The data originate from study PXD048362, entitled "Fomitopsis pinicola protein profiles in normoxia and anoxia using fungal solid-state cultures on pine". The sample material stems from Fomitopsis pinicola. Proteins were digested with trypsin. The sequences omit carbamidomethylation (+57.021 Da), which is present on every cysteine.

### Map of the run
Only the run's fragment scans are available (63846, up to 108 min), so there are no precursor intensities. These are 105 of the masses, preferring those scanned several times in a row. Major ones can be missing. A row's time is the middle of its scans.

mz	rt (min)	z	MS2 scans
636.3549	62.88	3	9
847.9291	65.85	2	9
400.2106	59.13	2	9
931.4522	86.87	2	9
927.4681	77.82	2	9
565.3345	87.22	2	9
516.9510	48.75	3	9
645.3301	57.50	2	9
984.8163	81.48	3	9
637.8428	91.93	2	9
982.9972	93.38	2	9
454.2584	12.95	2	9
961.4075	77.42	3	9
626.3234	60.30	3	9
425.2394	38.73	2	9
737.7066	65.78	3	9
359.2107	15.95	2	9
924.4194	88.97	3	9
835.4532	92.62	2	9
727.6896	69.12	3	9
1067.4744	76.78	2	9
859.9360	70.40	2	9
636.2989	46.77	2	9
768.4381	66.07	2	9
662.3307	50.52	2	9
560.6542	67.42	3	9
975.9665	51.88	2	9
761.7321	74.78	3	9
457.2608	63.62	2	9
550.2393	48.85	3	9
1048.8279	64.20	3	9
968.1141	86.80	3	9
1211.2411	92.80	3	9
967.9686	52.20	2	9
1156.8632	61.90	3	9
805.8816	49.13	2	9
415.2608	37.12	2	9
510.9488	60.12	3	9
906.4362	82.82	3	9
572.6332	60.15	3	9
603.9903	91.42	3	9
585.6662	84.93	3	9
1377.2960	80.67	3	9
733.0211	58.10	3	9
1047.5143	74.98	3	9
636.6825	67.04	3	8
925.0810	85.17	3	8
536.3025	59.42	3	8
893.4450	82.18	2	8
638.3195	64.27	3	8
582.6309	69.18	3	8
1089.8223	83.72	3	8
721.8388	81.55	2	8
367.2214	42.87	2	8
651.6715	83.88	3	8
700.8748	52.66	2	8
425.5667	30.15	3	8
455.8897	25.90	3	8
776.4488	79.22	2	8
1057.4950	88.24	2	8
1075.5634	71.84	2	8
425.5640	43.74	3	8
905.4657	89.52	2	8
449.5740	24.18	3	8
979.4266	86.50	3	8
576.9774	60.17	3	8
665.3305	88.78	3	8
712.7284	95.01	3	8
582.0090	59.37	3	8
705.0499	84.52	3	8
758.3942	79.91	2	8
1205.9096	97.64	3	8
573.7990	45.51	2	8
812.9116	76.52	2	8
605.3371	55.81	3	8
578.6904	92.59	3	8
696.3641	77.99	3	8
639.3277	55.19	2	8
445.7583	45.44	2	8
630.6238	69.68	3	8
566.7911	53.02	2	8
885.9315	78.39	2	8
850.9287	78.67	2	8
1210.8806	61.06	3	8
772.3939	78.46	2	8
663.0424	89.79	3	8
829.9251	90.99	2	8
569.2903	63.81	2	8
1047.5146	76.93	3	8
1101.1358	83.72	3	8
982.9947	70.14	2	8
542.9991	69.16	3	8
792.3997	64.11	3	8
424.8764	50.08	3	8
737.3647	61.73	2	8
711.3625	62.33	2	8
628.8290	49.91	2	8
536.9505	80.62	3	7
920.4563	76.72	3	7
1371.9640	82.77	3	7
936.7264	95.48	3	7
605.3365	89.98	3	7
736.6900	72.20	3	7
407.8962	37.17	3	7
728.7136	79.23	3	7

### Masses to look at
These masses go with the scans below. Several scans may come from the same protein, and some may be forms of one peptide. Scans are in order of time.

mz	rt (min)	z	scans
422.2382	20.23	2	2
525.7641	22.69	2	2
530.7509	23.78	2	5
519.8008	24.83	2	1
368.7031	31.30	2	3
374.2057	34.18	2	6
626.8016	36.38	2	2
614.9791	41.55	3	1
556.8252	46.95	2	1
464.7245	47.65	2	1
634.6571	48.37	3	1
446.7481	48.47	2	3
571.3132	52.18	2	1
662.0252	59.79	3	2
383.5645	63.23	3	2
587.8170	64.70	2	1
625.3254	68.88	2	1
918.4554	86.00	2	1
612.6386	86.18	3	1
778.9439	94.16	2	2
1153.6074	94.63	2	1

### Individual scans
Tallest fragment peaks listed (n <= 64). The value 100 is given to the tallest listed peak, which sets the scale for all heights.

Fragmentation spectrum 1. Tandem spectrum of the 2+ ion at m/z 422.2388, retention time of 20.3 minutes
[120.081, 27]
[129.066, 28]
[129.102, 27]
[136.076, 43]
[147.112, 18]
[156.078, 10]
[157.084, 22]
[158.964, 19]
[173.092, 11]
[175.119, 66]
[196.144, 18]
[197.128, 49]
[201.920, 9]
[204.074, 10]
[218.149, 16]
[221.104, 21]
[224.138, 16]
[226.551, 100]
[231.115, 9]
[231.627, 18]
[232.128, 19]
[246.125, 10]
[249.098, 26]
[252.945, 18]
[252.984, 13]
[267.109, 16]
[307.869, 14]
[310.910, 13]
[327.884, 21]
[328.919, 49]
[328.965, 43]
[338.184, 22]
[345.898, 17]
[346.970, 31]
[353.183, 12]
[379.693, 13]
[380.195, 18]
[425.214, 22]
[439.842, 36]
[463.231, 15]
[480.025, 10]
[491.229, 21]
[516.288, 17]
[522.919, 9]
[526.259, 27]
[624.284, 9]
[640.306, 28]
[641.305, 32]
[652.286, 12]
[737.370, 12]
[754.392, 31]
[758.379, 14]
Best candidate: none found

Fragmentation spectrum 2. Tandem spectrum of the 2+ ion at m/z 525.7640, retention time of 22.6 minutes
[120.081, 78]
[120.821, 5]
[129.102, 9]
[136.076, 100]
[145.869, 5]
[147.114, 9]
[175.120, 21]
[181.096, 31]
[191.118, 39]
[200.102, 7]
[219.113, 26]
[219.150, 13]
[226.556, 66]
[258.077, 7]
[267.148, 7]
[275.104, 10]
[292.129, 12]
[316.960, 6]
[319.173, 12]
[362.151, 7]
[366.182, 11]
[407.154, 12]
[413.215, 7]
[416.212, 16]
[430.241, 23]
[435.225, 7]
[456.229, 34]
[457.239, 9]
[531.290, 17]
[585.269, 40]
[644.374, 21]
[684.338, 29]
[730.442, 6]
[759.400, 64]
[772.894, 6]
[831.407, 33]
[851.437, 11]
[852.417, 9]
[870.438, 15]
Best candidate: YQDLTPSAR
How sure: 99%
From: Uncharacterized protein (FOMPIDRAFT_130886, S8DUT2, Fomitopsis schrenkii)
Fragment annotation:
| m/z | ion |
|---|---|
| 136.076 | immonium Y |
| 175.120 | y1 |
| 275.104 | b2-NH3 |
| 292.129 | b2 |
| 407.154 | b3 |
| 413.215 | y4-NH3 |
| 430.241 | y4 |
| 435.225 | y8-H2O 2+ |
| 531.290 | y5 |
| 644.374 | y6 |
| 759.400 | y7 |
| 870.438 | y8-NH3 |

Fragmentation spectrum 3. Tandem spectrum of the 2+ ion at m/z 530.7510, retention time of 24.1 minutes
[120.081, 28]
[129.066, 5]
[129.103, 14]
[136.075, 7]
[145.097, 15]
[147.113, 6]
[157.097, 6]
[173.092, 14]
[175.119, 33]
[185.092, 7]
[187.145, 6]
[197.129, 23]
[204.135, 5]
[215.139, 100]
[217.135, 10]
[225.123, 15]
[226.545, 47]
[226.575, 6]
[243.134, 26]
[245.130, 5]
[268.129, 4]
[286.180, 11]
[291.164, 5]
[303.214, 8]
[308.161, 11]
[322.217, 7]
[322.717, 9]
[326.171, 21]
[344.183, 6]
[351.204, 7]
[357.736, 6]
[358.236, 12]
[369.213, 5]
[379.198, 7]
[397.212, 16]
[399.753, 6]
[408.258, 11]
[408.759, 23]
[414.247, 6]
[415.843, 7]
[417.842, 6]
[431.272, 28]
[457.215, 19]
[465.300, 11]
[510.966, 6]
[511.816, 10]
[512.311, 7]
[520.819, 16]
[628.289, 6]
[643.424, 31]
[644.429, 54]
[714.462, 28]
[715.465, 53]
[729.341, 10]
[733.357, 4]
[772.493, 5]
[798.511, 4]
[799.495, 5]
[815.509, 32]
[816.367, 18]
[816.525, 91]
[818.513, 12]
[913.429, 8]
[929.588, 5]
Best candidate: no reliable match
Several fragments fit a peptide of similar m/z: ELTALVQKR/2 at m/z 529.32, with y1 175.119, b2 243.134, y2 303.214, b3 344.183, y3 431.272, y5 643.424, y6 714.462, y7 815.509

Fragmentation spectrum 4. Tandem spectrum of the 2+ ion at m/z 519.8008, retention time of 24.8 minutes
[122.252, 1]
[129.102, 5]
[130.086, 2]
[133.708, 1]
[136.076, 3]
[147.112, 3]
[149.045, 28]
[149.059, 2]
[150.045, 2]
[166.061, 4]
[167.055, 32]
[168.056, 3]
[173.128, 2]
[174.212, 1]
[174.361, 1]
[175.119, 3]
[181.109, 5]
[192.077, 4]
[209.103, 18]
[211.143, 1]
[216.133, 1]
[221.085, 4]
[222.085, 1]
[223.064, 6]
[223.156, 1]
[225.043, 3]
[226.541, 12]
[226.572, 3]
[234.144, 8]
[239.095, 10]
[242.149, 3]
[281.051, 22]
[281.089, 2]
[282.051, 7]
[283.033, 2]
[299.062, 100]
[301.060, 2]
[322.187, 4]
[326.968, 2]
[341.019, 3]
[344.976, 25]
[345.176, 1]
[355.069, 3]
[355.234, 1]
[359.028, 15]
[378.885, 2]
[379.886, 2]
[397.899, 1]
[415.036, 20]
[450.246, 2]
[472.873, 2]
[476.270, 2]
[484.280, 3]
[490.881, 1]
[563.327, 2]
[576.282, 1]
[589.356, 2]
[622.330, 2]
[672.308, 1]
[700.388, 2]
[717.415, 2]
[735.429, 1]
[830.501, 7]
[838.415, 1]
Best candidate: AHLQILESK
How sure: 99%
From: Uncharacterized protein (FOMPIDRAFT_130886, S8DUT2, Fomitopsis schrenkii)
Fragment annotation:
| m/z | ion |
|---|---|
| 129.102 | y1-H2O |
| 130.086 | y1-NH3 |
| 147.112 | y1 |
| 181.109 | a2 |
| 209.103 | b2 |
| 216.133 | y2-H2O |
| 234.144 | y2 |
| 322.187 | b3 |
| 345.176 | y3-H2O |
| 450.246 | b4 |
| 476.270 | y4 |
| 484.280 | y8 2+ |
| 563.327 | b5 |
| 589.356 | y5 |
| 700.388 | y6-NH3 |
| 717.415 | y6 |
| 830.501 | y7 |

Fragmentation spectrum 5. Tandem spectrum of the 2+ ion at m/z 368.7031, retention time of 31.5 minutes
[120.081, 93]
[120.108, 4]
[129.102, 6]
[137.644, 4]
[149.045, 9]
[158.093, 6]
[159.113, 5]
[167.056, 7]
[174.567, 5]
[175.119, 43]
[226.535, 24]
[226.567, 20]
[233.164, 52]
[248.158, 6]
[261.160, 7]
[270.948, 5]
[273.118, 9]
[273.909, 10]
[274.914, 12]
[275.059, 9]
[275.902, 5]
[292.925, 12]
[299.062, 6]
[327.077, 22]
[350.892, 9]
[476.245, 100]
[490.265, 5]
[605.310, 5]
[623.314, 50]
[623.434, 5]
Best candidate: LFSGANK
How sure: 90%
From: PLP-dependent transferase (DAEQUDRAFT_724046, A0A165S4P2, Daedalea quercina)
Fragment annotation:
| m/z | ion |
|---|---|
| 120.081 | immonium F |
| 129.102 | y1-H2O |
| 233.164 | a2 |
| 261.160 | b2 |
| 476.245 | b5 |
| 605.310 | y6-H2O |
| 623.314 | y6 |

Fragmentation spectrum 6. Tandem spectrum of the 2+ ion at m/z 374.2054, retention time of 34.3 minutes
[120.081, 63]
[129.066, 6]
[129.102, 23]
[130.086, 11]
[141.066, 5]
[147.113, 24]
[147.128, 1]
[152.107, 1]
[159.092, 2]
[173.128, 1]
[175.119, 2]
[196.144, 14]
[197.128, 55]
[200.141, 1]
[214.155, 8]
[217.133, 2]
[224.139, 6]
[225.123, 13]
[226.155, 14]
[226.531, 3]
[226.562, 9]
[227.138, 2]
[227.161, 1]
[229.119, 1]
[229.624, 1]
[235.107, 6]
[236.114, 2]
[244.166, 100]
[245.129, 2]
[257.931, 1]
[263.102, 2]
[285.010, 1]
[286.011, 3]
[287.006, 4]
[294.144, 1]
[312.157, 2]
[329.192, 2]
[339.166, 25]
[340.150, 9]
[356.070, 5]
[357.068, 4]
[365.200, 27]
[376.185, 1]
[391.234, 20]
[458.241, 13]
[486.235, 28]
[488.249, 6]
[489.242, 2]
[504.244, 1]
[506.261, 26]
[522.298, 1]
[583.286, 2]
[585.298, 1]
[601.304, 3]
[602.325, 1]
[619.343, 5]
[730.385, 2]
Best candidate: unidentified

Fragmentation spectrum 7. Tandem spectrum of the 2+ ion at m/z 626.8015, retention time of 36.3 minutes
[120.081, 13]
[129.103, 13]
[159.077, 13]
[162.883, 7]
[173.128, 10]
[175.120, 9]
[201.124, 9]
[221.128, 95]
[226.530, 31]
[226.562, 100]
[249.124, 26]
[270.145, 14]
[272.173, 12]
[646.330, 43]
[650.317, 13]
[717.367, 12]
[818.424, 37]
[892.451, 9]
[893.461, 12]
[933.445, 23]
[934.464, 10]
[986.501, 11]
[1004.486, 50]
Best candidate: TFADTAPNYPR
How sure: 99%
From: Uncharacterized protein (FOMPIDRAFT_130886, S8DUT2, Fomitopsis schrenkii)
Fragment annotation:
| m/z | ion |
|---|---|
| 120.081 | immonium F |
| 175.120 | y1 |
| 221.128 | a2 |
| 249.124 | b2 |
| 270.145 | internal-TAP |
| 272.173 | y2 |
| 646.330 | y5 |
| 717.367 | y6 |
| 818.424 | y7 |
| 933.445 | y8 |
| 1004.486 | y9 |

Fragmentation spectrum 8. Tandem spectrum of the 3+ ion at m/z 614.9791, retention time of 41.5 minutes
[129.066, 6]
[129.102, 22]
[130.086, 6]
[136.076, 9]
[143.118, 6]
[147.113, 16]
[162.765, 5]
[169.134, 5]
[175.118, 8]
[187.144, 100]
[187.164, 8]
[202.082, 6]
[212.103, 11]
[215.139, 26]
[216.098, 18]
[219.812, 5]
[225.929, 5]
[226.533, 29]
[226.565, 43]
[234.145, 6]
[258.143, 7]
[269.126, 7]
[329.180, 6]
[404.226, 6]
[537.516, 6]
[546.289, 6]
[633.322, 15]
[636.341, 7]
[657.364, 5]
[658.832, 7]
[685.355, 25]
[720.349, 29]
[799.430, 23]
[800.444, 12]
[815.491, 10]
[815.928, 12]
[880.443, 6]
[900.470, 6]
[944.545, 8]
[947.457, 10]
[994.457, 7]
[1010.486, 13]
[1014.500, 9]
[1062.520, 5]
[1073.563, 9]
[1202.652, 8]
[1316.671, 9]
Best candidate: KVNDDLPNGGLSSEELR
How sure: 90%
From: Uncharacterized protein (FOMPIDRAFT_130886, S8DUT2, Fomitopsis schrenkii)
Fragment annotation:
| m/z | ion |
|---|---|
| 175.118 | y1 |
| 546.289 | y4 |
| 633.322 | y5 |
| 636.341 | y12 2+ |
| 685.355 | b6 |
| 720.349 | y6 |
| 1010.486 | b10 |

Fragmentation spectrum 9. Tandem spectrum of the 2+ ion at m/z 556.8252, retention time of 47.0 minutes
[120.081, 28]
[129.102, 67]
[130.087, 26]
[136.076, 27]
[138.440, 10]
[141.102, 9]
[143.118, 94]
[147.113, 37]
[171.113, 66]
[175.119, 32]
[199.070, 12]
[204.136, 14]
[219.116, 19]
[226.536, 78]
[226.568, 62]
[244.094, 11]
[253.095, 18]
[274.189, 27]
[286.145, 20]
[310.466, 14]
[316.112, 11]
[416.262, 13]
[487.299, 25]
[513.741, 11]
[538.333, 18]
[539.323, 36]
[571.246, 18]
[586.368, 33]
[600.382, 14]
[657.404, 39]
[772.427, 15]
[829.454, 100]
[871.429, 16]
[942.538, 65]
Best candidate: AVLGDAGIIQR
How sure: 99%
From: UNC-45/Cro1/She4 central domain-containing protein (FOMPIDRAFT_158901, S8G748, Fomitopsis schrenkii)
Fragment annotation:
| m/z | ion |
|---|---|
| 143.118 | a2 |
| 171.113 | b2 |
| 175.119 | y1 |
| 244.094 | internal-GDA |
| 416.262 | y3 |
| 586.368 | y5 |
| 657.404 | y6 |
| 772.427 | y7 |
| 829.454 | y8 |
| 942.538 | y9 |

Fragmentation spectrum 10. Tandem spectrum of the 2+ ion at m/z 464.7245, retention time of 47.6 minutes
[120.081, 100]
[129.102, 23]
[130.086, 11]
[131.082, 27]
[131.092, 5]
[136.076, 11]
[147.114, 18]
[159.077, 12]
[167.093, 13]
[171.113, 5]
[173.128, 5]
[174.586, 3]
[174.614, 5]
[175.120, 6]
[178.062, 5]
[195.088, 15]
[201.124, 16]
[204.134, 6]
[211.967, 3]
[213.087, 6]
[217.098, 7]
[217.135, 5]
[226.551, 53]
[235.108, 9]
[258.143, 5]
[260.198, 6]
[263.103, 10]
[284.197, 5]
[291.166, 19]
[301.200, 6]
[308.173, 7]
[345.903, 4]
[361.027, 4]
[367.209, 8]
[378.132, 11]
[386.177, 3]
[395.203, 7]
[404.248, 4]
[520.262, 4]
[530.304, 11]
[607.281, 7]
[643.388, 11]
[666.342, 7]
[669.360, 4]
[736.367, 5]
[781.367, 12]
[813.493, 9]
Best candidate: FDDFISGK
How sure: 99%
From: Uncharacterized protein (FOMPIDRAFT_130886, S8DUT2, Fomitopsis schrenkii)
Fragment annotation:
| m/z | ion |
|---|---|
| 120.081 | immonium F |
| 129.102 | y1-H2O |
| 130.086 | y1-NH3 |
| 147.114 | y1 |
| 204.134 | y2 |
| 235.108 | a2 |
| 258.143 | internal-ISG |
| 263.103 | b2 |
| 291.166 | y3 |
| 378.132 | b3 |
| 404.248 | y4 |
| 666.342 | y6 |
| 781.367 | y7 |
Likely interfering peptide: IGLLIQNR/2 at m/z 463.79, with b2 171.113, y1 175.120, b3 284.197, y4 530.304, y5 643.388, y7 813.493

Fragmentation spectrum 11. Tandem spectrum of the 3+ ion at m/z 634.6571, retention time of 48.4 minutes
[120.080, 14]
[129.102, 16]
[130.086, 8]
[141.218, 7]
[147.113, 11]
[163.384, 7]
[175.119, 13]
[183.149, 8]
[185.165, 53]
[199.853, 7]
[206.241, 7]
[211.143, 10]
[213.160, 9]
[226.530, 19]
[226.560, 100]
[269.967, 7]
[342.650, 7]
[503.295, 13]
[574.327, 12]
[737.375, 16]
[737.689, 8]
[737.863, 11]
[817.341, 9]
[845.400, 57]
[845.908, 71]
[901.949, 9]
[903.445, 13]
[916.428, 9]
Best candidate: VISELRDADEEAATLNR
How sure: 90%
From: UNC-45/Cro1/She4 central domain-containing protein (FOMPIDRAFT_158901, S8G748, Fomitopsis schrenkii)
Fragment annotation:
| m/z | ion |
|---|---|
| 175.119 | y1 |
| 185.165 | a2 |
| 213.160 | b2 |
| 503.295 | y4 |
| 574.327 | y5 |
| 737.375 | y13 2+ |
| 845.400 | y15 2+ |
| 845.908 | y15 2+ iso1 |
| 901.949 | y16 2+ |
| 903.445 | y8 |

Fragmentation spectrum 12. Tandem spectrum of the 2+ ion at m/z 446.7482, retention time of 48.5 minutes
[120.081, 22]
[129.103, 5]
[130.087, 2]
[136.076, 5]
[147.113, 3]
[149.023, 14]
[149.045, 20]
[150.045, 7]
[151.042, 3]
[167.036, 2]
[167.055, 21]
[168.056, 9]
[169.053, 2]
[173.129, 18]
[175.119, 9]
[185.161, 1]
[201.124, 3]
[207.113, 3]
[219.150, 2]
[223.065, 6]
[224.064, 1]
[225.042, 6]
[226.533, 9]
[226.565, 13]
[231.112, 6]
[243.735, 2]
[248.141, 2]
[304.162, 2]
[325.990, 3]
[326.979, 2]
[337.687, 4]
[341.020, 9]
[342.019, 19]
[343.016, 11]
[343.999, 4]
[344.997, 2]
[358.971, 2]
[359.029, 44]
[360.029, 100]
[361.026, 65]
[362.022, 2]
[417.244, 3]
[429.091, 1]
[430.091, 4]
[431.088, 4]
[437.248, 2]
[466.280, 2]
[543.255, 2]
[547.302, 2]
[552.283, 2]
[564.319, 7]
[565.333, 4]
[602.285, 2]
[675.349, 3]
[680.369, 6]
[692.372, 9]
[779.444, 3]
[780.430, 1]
Best candidate: SLQFLER
How sure: 98%
From: Uncharacterized protein (FOMPIDRAFT_130886, S8DUT2, Fomitopsis schrenkii)
Fragment annotation:
| m/z | ion |
|---|---|
| 120.081 | immonium F |
| 173.129 | a2 |
| 175.119 | y1 |
| 201.124 | b2 |
| 304.162 | y2 |
| 337.687 | y5-H2O 2+ |
| 417.244 | y3 |
| 564.319 | y4 |
| 675.349 | y5-NH3 |
| 692.372 | y5 |

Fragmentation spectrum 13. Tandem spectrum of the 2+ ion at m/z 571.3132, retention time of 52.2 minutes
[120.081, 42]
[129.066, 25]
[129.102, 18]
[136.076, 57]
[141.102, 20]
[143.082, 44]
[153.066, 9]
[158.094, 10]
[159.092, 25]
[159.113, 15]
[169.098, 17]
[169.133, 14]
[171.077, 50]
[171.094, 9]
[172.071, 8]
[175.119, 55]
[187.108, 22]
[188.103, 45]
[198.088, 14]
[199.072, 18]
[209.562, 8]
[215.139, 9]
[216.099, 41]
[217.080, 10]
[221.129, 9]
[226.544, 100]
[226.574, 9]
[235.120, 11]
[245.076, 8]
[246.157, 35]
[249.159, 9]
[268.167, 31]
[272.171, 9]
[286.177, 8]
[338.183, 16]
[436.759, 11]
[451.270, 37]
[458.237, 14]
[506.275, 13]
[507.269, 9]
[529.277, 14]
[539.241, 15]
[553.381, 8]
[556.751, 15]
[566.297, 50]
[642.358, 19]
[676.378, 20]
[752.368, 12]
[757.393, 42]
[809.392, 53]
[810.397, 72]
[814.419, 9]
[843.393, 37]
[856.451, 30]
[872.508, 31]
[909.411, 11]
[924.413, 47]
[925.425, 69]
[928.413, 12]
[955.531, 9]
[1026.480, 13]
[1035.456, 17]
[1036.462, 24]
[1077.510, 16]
Best candidate: VSVVDLAPDAR
How sure: 99%
From: F-box domain-containing protein (FOMPIDRAFT_87923, S8EEQ6, Fomitopsis schrenkii)
Fragment annotation:
| m/z | ion |
|---|---|
| 158.094 | y1-NH3 |
| 159.113 | a2 |
| 169.098 | b2-H2O |
| 175.119 | y1 |
| 187.108 | b2 |
| 246.157 | y2 |
| 268.167 | b3-H2O |
| 286.177 | b3 |
| 458.237 | y4 |
| 529.277 | y5 |
| 642.358 | y6 |
| 757.393 | y7 |
| 856.451 | y8 |
| 955.531 | y9 |

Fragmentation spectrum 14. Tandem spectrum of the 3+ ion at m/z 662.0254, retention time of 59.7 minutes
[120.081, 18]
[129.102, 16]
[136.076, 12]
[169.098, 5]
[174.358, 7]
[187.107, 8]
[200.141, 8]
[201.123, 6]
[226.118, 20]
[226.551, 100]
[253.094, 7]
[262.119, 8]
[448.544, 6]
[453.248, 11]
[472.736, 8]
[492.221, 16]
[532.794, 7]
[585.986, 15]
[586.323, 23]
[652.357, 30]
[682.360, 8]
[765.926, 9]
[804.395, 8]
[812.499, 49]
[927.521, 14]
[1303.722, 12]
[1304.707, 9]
Best candidate: LDPQGAVPAAHDPTGLIVGR
How sure: 90%
From: Uncharacterized protein (FOMPIDRAFT_130886, S8DUT2, Fomitopsis schrenkii)
Fragment annotation:
| m/z | ion |
|---|---|
| 201.123 | a2 |
| 453.248 | internal-PQGAV |
| 492.221 | internal-PAAHD |
| 532.794 | y10 2+ |
| 585.986 | y18 3+ |
| 586.323 | y18 3+ iso1 |
| 652.357 | y13 2+ |
| 765.926 | y16 2+ |
| 812.499 | y8 |
| 927.521 | y9 |
| 1303.722 | y13 |

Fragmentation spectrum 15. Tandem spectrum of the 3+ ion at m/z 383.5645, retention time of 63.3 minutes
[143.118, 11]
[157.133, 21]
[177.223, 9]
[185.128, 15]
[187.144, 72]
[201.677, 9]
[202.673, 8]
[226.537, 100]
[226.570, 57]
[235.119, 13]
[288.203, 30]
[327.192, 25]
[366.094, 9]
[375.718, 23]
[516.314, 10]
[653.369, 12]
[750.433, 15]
Best candidate: TLALPHLDLR
How sure: 60%
Other candidates: TLALPHIDLR (30%)
From: F-box domain-containing protein (FOMPIDRAFT_87923, S8EEQ6, Fomitopsis schrenkii)
Fragment annotation under the best match:
| m/z | ion |
|---|---|
| 157.133 | internal-LA-CO |
| 185.128 | internal-LA |
| 187.144 | a2 |
| 235.119 | internal-PH |
| 288.203 | y2 |
| 327.192 | y5 2+ |
| 375.718 | y6 2+ |
| 516.314 | y4 |
| 653.369 | y5 |
| 750.433 | y6 |

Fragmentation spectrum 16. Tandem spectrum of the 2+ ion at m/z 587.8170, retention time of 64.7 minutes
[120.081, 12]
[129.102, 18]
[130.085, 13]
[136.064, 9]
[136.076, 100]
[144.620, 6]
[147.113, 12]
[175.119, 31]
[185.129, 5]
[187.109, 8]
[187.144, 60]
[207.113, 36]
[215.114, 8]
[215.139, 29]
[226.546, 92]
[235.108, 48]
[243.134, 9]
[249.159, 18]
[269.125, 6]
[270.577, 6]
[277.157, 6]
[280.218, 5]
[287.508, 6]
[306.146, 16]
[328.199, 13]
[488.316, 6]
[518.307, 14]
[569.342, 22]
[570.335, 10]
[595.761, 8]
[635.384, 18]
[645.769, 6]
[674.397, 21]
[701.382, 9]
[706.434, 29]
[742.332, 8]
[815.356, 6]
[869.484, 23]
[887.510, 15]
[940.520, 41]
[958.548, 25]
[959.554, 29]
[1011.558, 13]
Best candidate: YAAYAFTVIR
How sure: 99%
From: Uncharacterized protein (FOMPIDRAFT_130886, S8DUT2, Fomitopsis schrenkii)
Fragment annotation:
| m/z | ion |
|---|---|
| 120.081 | immonium F |
| 136.076 | immonium Y |
| 175.119 | y1 |
| 207.113 | a2 |
| 235.108 | b2 |
| 306.146 | b3 |
| 488.316 | y4 |
| 635.384 | y5 |
| 869.484 | y7 |
| 940.520 | y8 |
| 1011.558 | y9 |
Likely interfering peptide: TLAGGVGVPFVR/2 at m/z 586.84, with b2 215.139, y4 518.307, y6 674.397, y9 887.510, y10 958.548

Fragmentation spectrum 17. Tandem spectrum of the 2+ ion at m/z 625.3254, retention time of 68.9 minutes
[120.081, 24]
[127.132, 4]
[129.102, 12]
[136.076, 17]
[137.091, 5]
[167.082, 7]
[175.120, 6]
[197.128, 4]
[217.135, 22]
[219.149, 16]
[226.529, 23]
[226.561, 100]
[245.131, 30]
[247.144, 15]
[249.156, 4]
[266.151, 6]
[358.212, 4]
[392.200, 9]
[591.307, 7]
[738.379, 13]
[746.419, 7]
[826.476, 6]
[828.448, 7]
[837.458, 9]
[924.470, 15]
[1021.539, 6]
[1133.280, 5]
Best candidate: IDPSVFSEISR
How sure: 99%
From: F-box domain-containing protein (FOMPIDRAFT_87923, S8EEQ6, Fomitopsis schrenkii)
Fragment annotation:
| m/z | ion |
|---|---|
| 120.081 | immonium F |
| 175.120 | y1 |
| 358.212 | y3-NH3 |
| 591.307 | y5 |
| 738.379 | y6 |
| 837.458 | y7 |
| 924.470 | y8 |
| 1021.539 | y9 |

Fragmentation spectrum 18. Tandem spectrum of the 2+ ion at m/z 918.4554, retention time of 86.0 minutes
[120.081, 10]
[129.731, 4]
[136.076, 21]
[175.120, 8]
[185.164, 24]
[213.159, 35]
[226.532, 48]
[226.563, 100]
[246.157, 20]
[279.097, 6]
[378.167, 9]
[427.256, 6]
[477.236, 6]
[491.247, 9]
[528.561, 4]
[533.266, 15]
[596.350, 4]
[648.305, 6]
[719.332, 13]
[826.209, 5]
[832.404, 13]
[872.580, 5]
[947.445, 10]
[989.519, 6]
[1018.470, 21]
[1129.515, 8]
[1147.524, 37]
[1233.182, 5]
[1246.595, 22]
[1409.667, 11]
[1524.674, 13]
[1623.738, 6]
Best candidate: LVVDYVEADIADATDAR
How sure: 99%
From: Uncharacterized protein (FOMPIDRAFT_130886, S8DUT2, Fomitopsis schrenkii)
Fragment annotation:
| m/z | ion |
|---|---|
| 136.076 | immonium Y |
| 175.120 | y1 |
| 185.164 | a2 |
| 213.159 | b2 |
| 246.157 | y2 |
| 279.097 | internal-DY |
| 378.167 | internal-VDY |
| 427.256 | b4 |
| 477.236 | internal-VVDY |
| 533.266 | y5 |
| 648.305 | y6 |
| 719.332 | y7 |
| 832.404 | y8 |
| 947.445 | y9 |
| 1018.470 | y10 |
| 1129.515 | y11-H2O |
| 1147.524 | y11 |
| 1246.595 | y12 |
| 1409.667 | y13 |
| 1524.674 | y14 |
| 1623.738 | y15 |

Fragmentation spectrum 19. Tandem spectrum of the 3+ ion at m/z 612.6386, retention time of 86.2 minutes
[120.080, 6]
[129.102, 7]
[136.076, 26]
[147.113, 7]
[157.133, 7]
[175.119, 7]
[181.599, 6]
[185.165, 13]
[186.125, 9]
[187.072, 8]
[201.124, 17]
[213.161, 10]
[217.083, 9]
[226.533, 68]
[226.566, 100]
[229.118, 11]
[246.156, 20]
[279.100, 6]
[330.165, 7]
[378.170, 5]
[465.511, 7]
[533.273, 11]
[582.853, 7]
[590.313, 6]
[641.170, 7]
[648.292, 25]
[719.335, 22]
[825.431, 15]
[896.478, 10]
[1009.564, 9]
Same neutral mass as scan 18, in a different charge state and at about the same time. Shared peaks include scan 18's b2, y1, y2, y5, y6 and y7.
Best candidate: LVVDYVEADIADATDAR
How sure: 90%
From: Uncharacterized protein (FOMPIDRAFT_130886, S8DUT2, Fomitopsis schrenkii)
Fragment annotation:
| m/z | ion |
|---|---|
| 136.076 | immonium Y |
| 175.119 | y1 |
| 185.165 | a2 |
| 213.161 | b2 |
| 246.156 | y2 |
| 378.170 | internal-VDY |
| 533.273 | y5 |
| 590.313 | b5 |
| 648.292 | y6 |
| 719.335 | y7 |

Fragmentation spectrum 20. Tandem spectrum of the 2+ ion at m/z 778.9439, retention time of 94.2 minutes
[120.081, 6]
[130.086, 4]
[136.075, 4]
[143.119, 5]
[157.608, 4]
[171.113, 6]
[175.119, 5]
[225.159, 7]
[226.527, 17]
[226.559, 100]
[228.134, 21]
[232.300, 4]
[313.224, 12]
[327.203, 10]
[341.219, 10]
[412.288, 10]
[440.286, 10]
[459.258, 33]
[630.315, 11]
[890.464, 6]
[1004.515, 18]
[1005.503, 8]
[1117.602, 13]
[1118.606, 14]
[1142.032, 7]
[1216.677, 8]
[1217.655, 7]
Best candidate: GLGLVINLFGNPGTGK
How sure: 99%
From: Uncharacterized protein (FOMPIDRAFT_130886, S8DUT2, Fomitopsis schrenkii)
Fragment annotation:
| m/z | ion |
|---|---|
| 120.081 | immonium F |
| 130.086 | y1-NH3 |
| 143.119 | a2 |
| 171.113 | b2 |
| 228.134 | b3 |
| 313.224 | a4 |
| 327.203 | internal-VIN |
| 341.219 | b4 |
| 412.288 | a5 |
| 440.286 | b5 |
| 459.258 | y5 |
| 630.315 | y7 |
| 890.464 | y9 |
| 1004.515 | y10 |
| 1117.602 | y11 |
| 1118.606 | y11 iso1 |
| 1216.677 | y12 |

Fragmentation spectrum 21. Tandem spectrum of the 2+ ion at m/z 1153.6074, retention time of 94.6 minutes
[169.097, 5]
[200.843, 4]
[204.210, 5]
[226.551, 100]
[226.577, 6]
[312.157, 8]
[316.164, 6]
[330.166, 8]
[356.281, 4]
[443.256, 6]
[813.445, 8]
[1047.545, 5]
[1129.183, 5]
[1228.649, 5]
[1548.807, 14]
Best candidate: ISELPAFPIQYYAGPGGVEGLK
How sure: 60%
Other candidates: none of these (40%)
From: Uncharacterized protein (FOMPIDRAFT_130886, S8DUT2, Fomitopsis schrenkii), if the peptide is right
Fragment annotation:
| m/z | ion |
|---|---|
| 312.157 | b3-H2O |
| 316.164 | internal-PAF |
| 330.166 | b3 |
| 443.256 | b4 |
| 813.445 | y9 |
| 1047.545 | y11 |
| 1548.807 | y15 |

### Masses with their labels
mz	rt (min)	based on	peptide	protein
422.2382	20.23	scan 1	unassigned	-
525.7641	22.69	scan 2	YQDLTPSAR	Uncharacterized protein (S8DUT2)
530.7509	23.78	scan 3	unassigned	-
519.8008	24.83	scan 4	AHLQILESK	Uncharacterized protein (S8DUT2)
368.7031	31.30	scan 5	LFSGANK	PLP-dependent transferase (A0A165S4P2)
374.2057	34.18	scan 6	unassigned	-
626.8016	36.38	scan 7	TFADTAPNYPR	Uncharacterized protein (S8DUT2)
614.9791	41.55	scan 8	KVNDDLPNGGLSSEELR	Uncharacterized protein (S8DUT2)
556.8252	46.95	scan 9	AVLGDAGIIQR	UNC-45/Cro1/She4 central domain-containing protein (S8G748)
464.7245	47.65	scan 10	FDDFISGK	Uncharacterized protein (S8DUT2)
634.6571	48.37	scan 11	VISELRDADEEAATLNR	UNC-45/Cro1/She4 central domain-containing protein (S8G748)
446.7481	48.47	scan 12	SLQFLER	Uncharacterized protein (S8DUT2)
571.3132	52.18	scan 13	VSVVDLAPDAR	F-box domain-containing protein (S8EEQ6)
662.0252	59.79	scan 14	LDPQGAVPAAHDPTGLIVGR	Uncharacterized protein (S8DUT2)
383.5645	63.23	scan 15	TLALPHLDLR (I or L uncertain)	F-box domain-containing protein (S8EEQ6)
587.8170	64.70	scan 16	YAAYAFTVIR	Uncharacterized protein (S8DUT2)
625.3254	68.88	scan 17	IDPSVFSEISR	F-box domain-containing protein (S8EEQ6)
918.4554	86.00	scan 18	LVVDYVEADIADATDAR	Uncharacterized protein (S8DUT2)
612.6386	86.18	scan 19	LVVDYVEADIADATDAR	Uncharacterized protein (S8DUT2)
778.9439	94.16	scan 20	GLGLVINLFGNPGTGK	Uncharacterized protein (S8DUT2)
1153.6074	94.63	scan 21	ISELPAFPIQYYAGPGGVEGLK (uncertain)	Uncharacterized protein (S8DUT2), if the peptide is right

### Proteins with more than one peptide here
- Scans 2, 4, 7, 8, 10, 12, 14, 16, 18, 19 and 20: 10 peptides of Uncharacterized protein (FOMPIDRAFT_130886, S8DUT2, Fomitopsis schrenkii). These scans cover residues 77-86, 149-157, 241-260, 273-289, 387-397, 500-523, 581-587, 629-637 and 647-663 of its 716 residues. Scan 21 may belong here too.
- Scans 9 and 11: 2 peptides of UNC-45/Cro1/She4 central domain-containing protein (FOMPIDRAFT_158901, S8G748, Fomitopsis schrenkii). These scans cover residues 127-143 and 377-387 of its 653 residues.
- Scans 13, 15 and 17: 3 peptides of F-box domain-containing protein (FOMPIDRAFT_87923, S8EEQ6, Fomitopsis schrenkii). These scans cover residues 140-150, 253-263 and 451-460 of its 565 residues.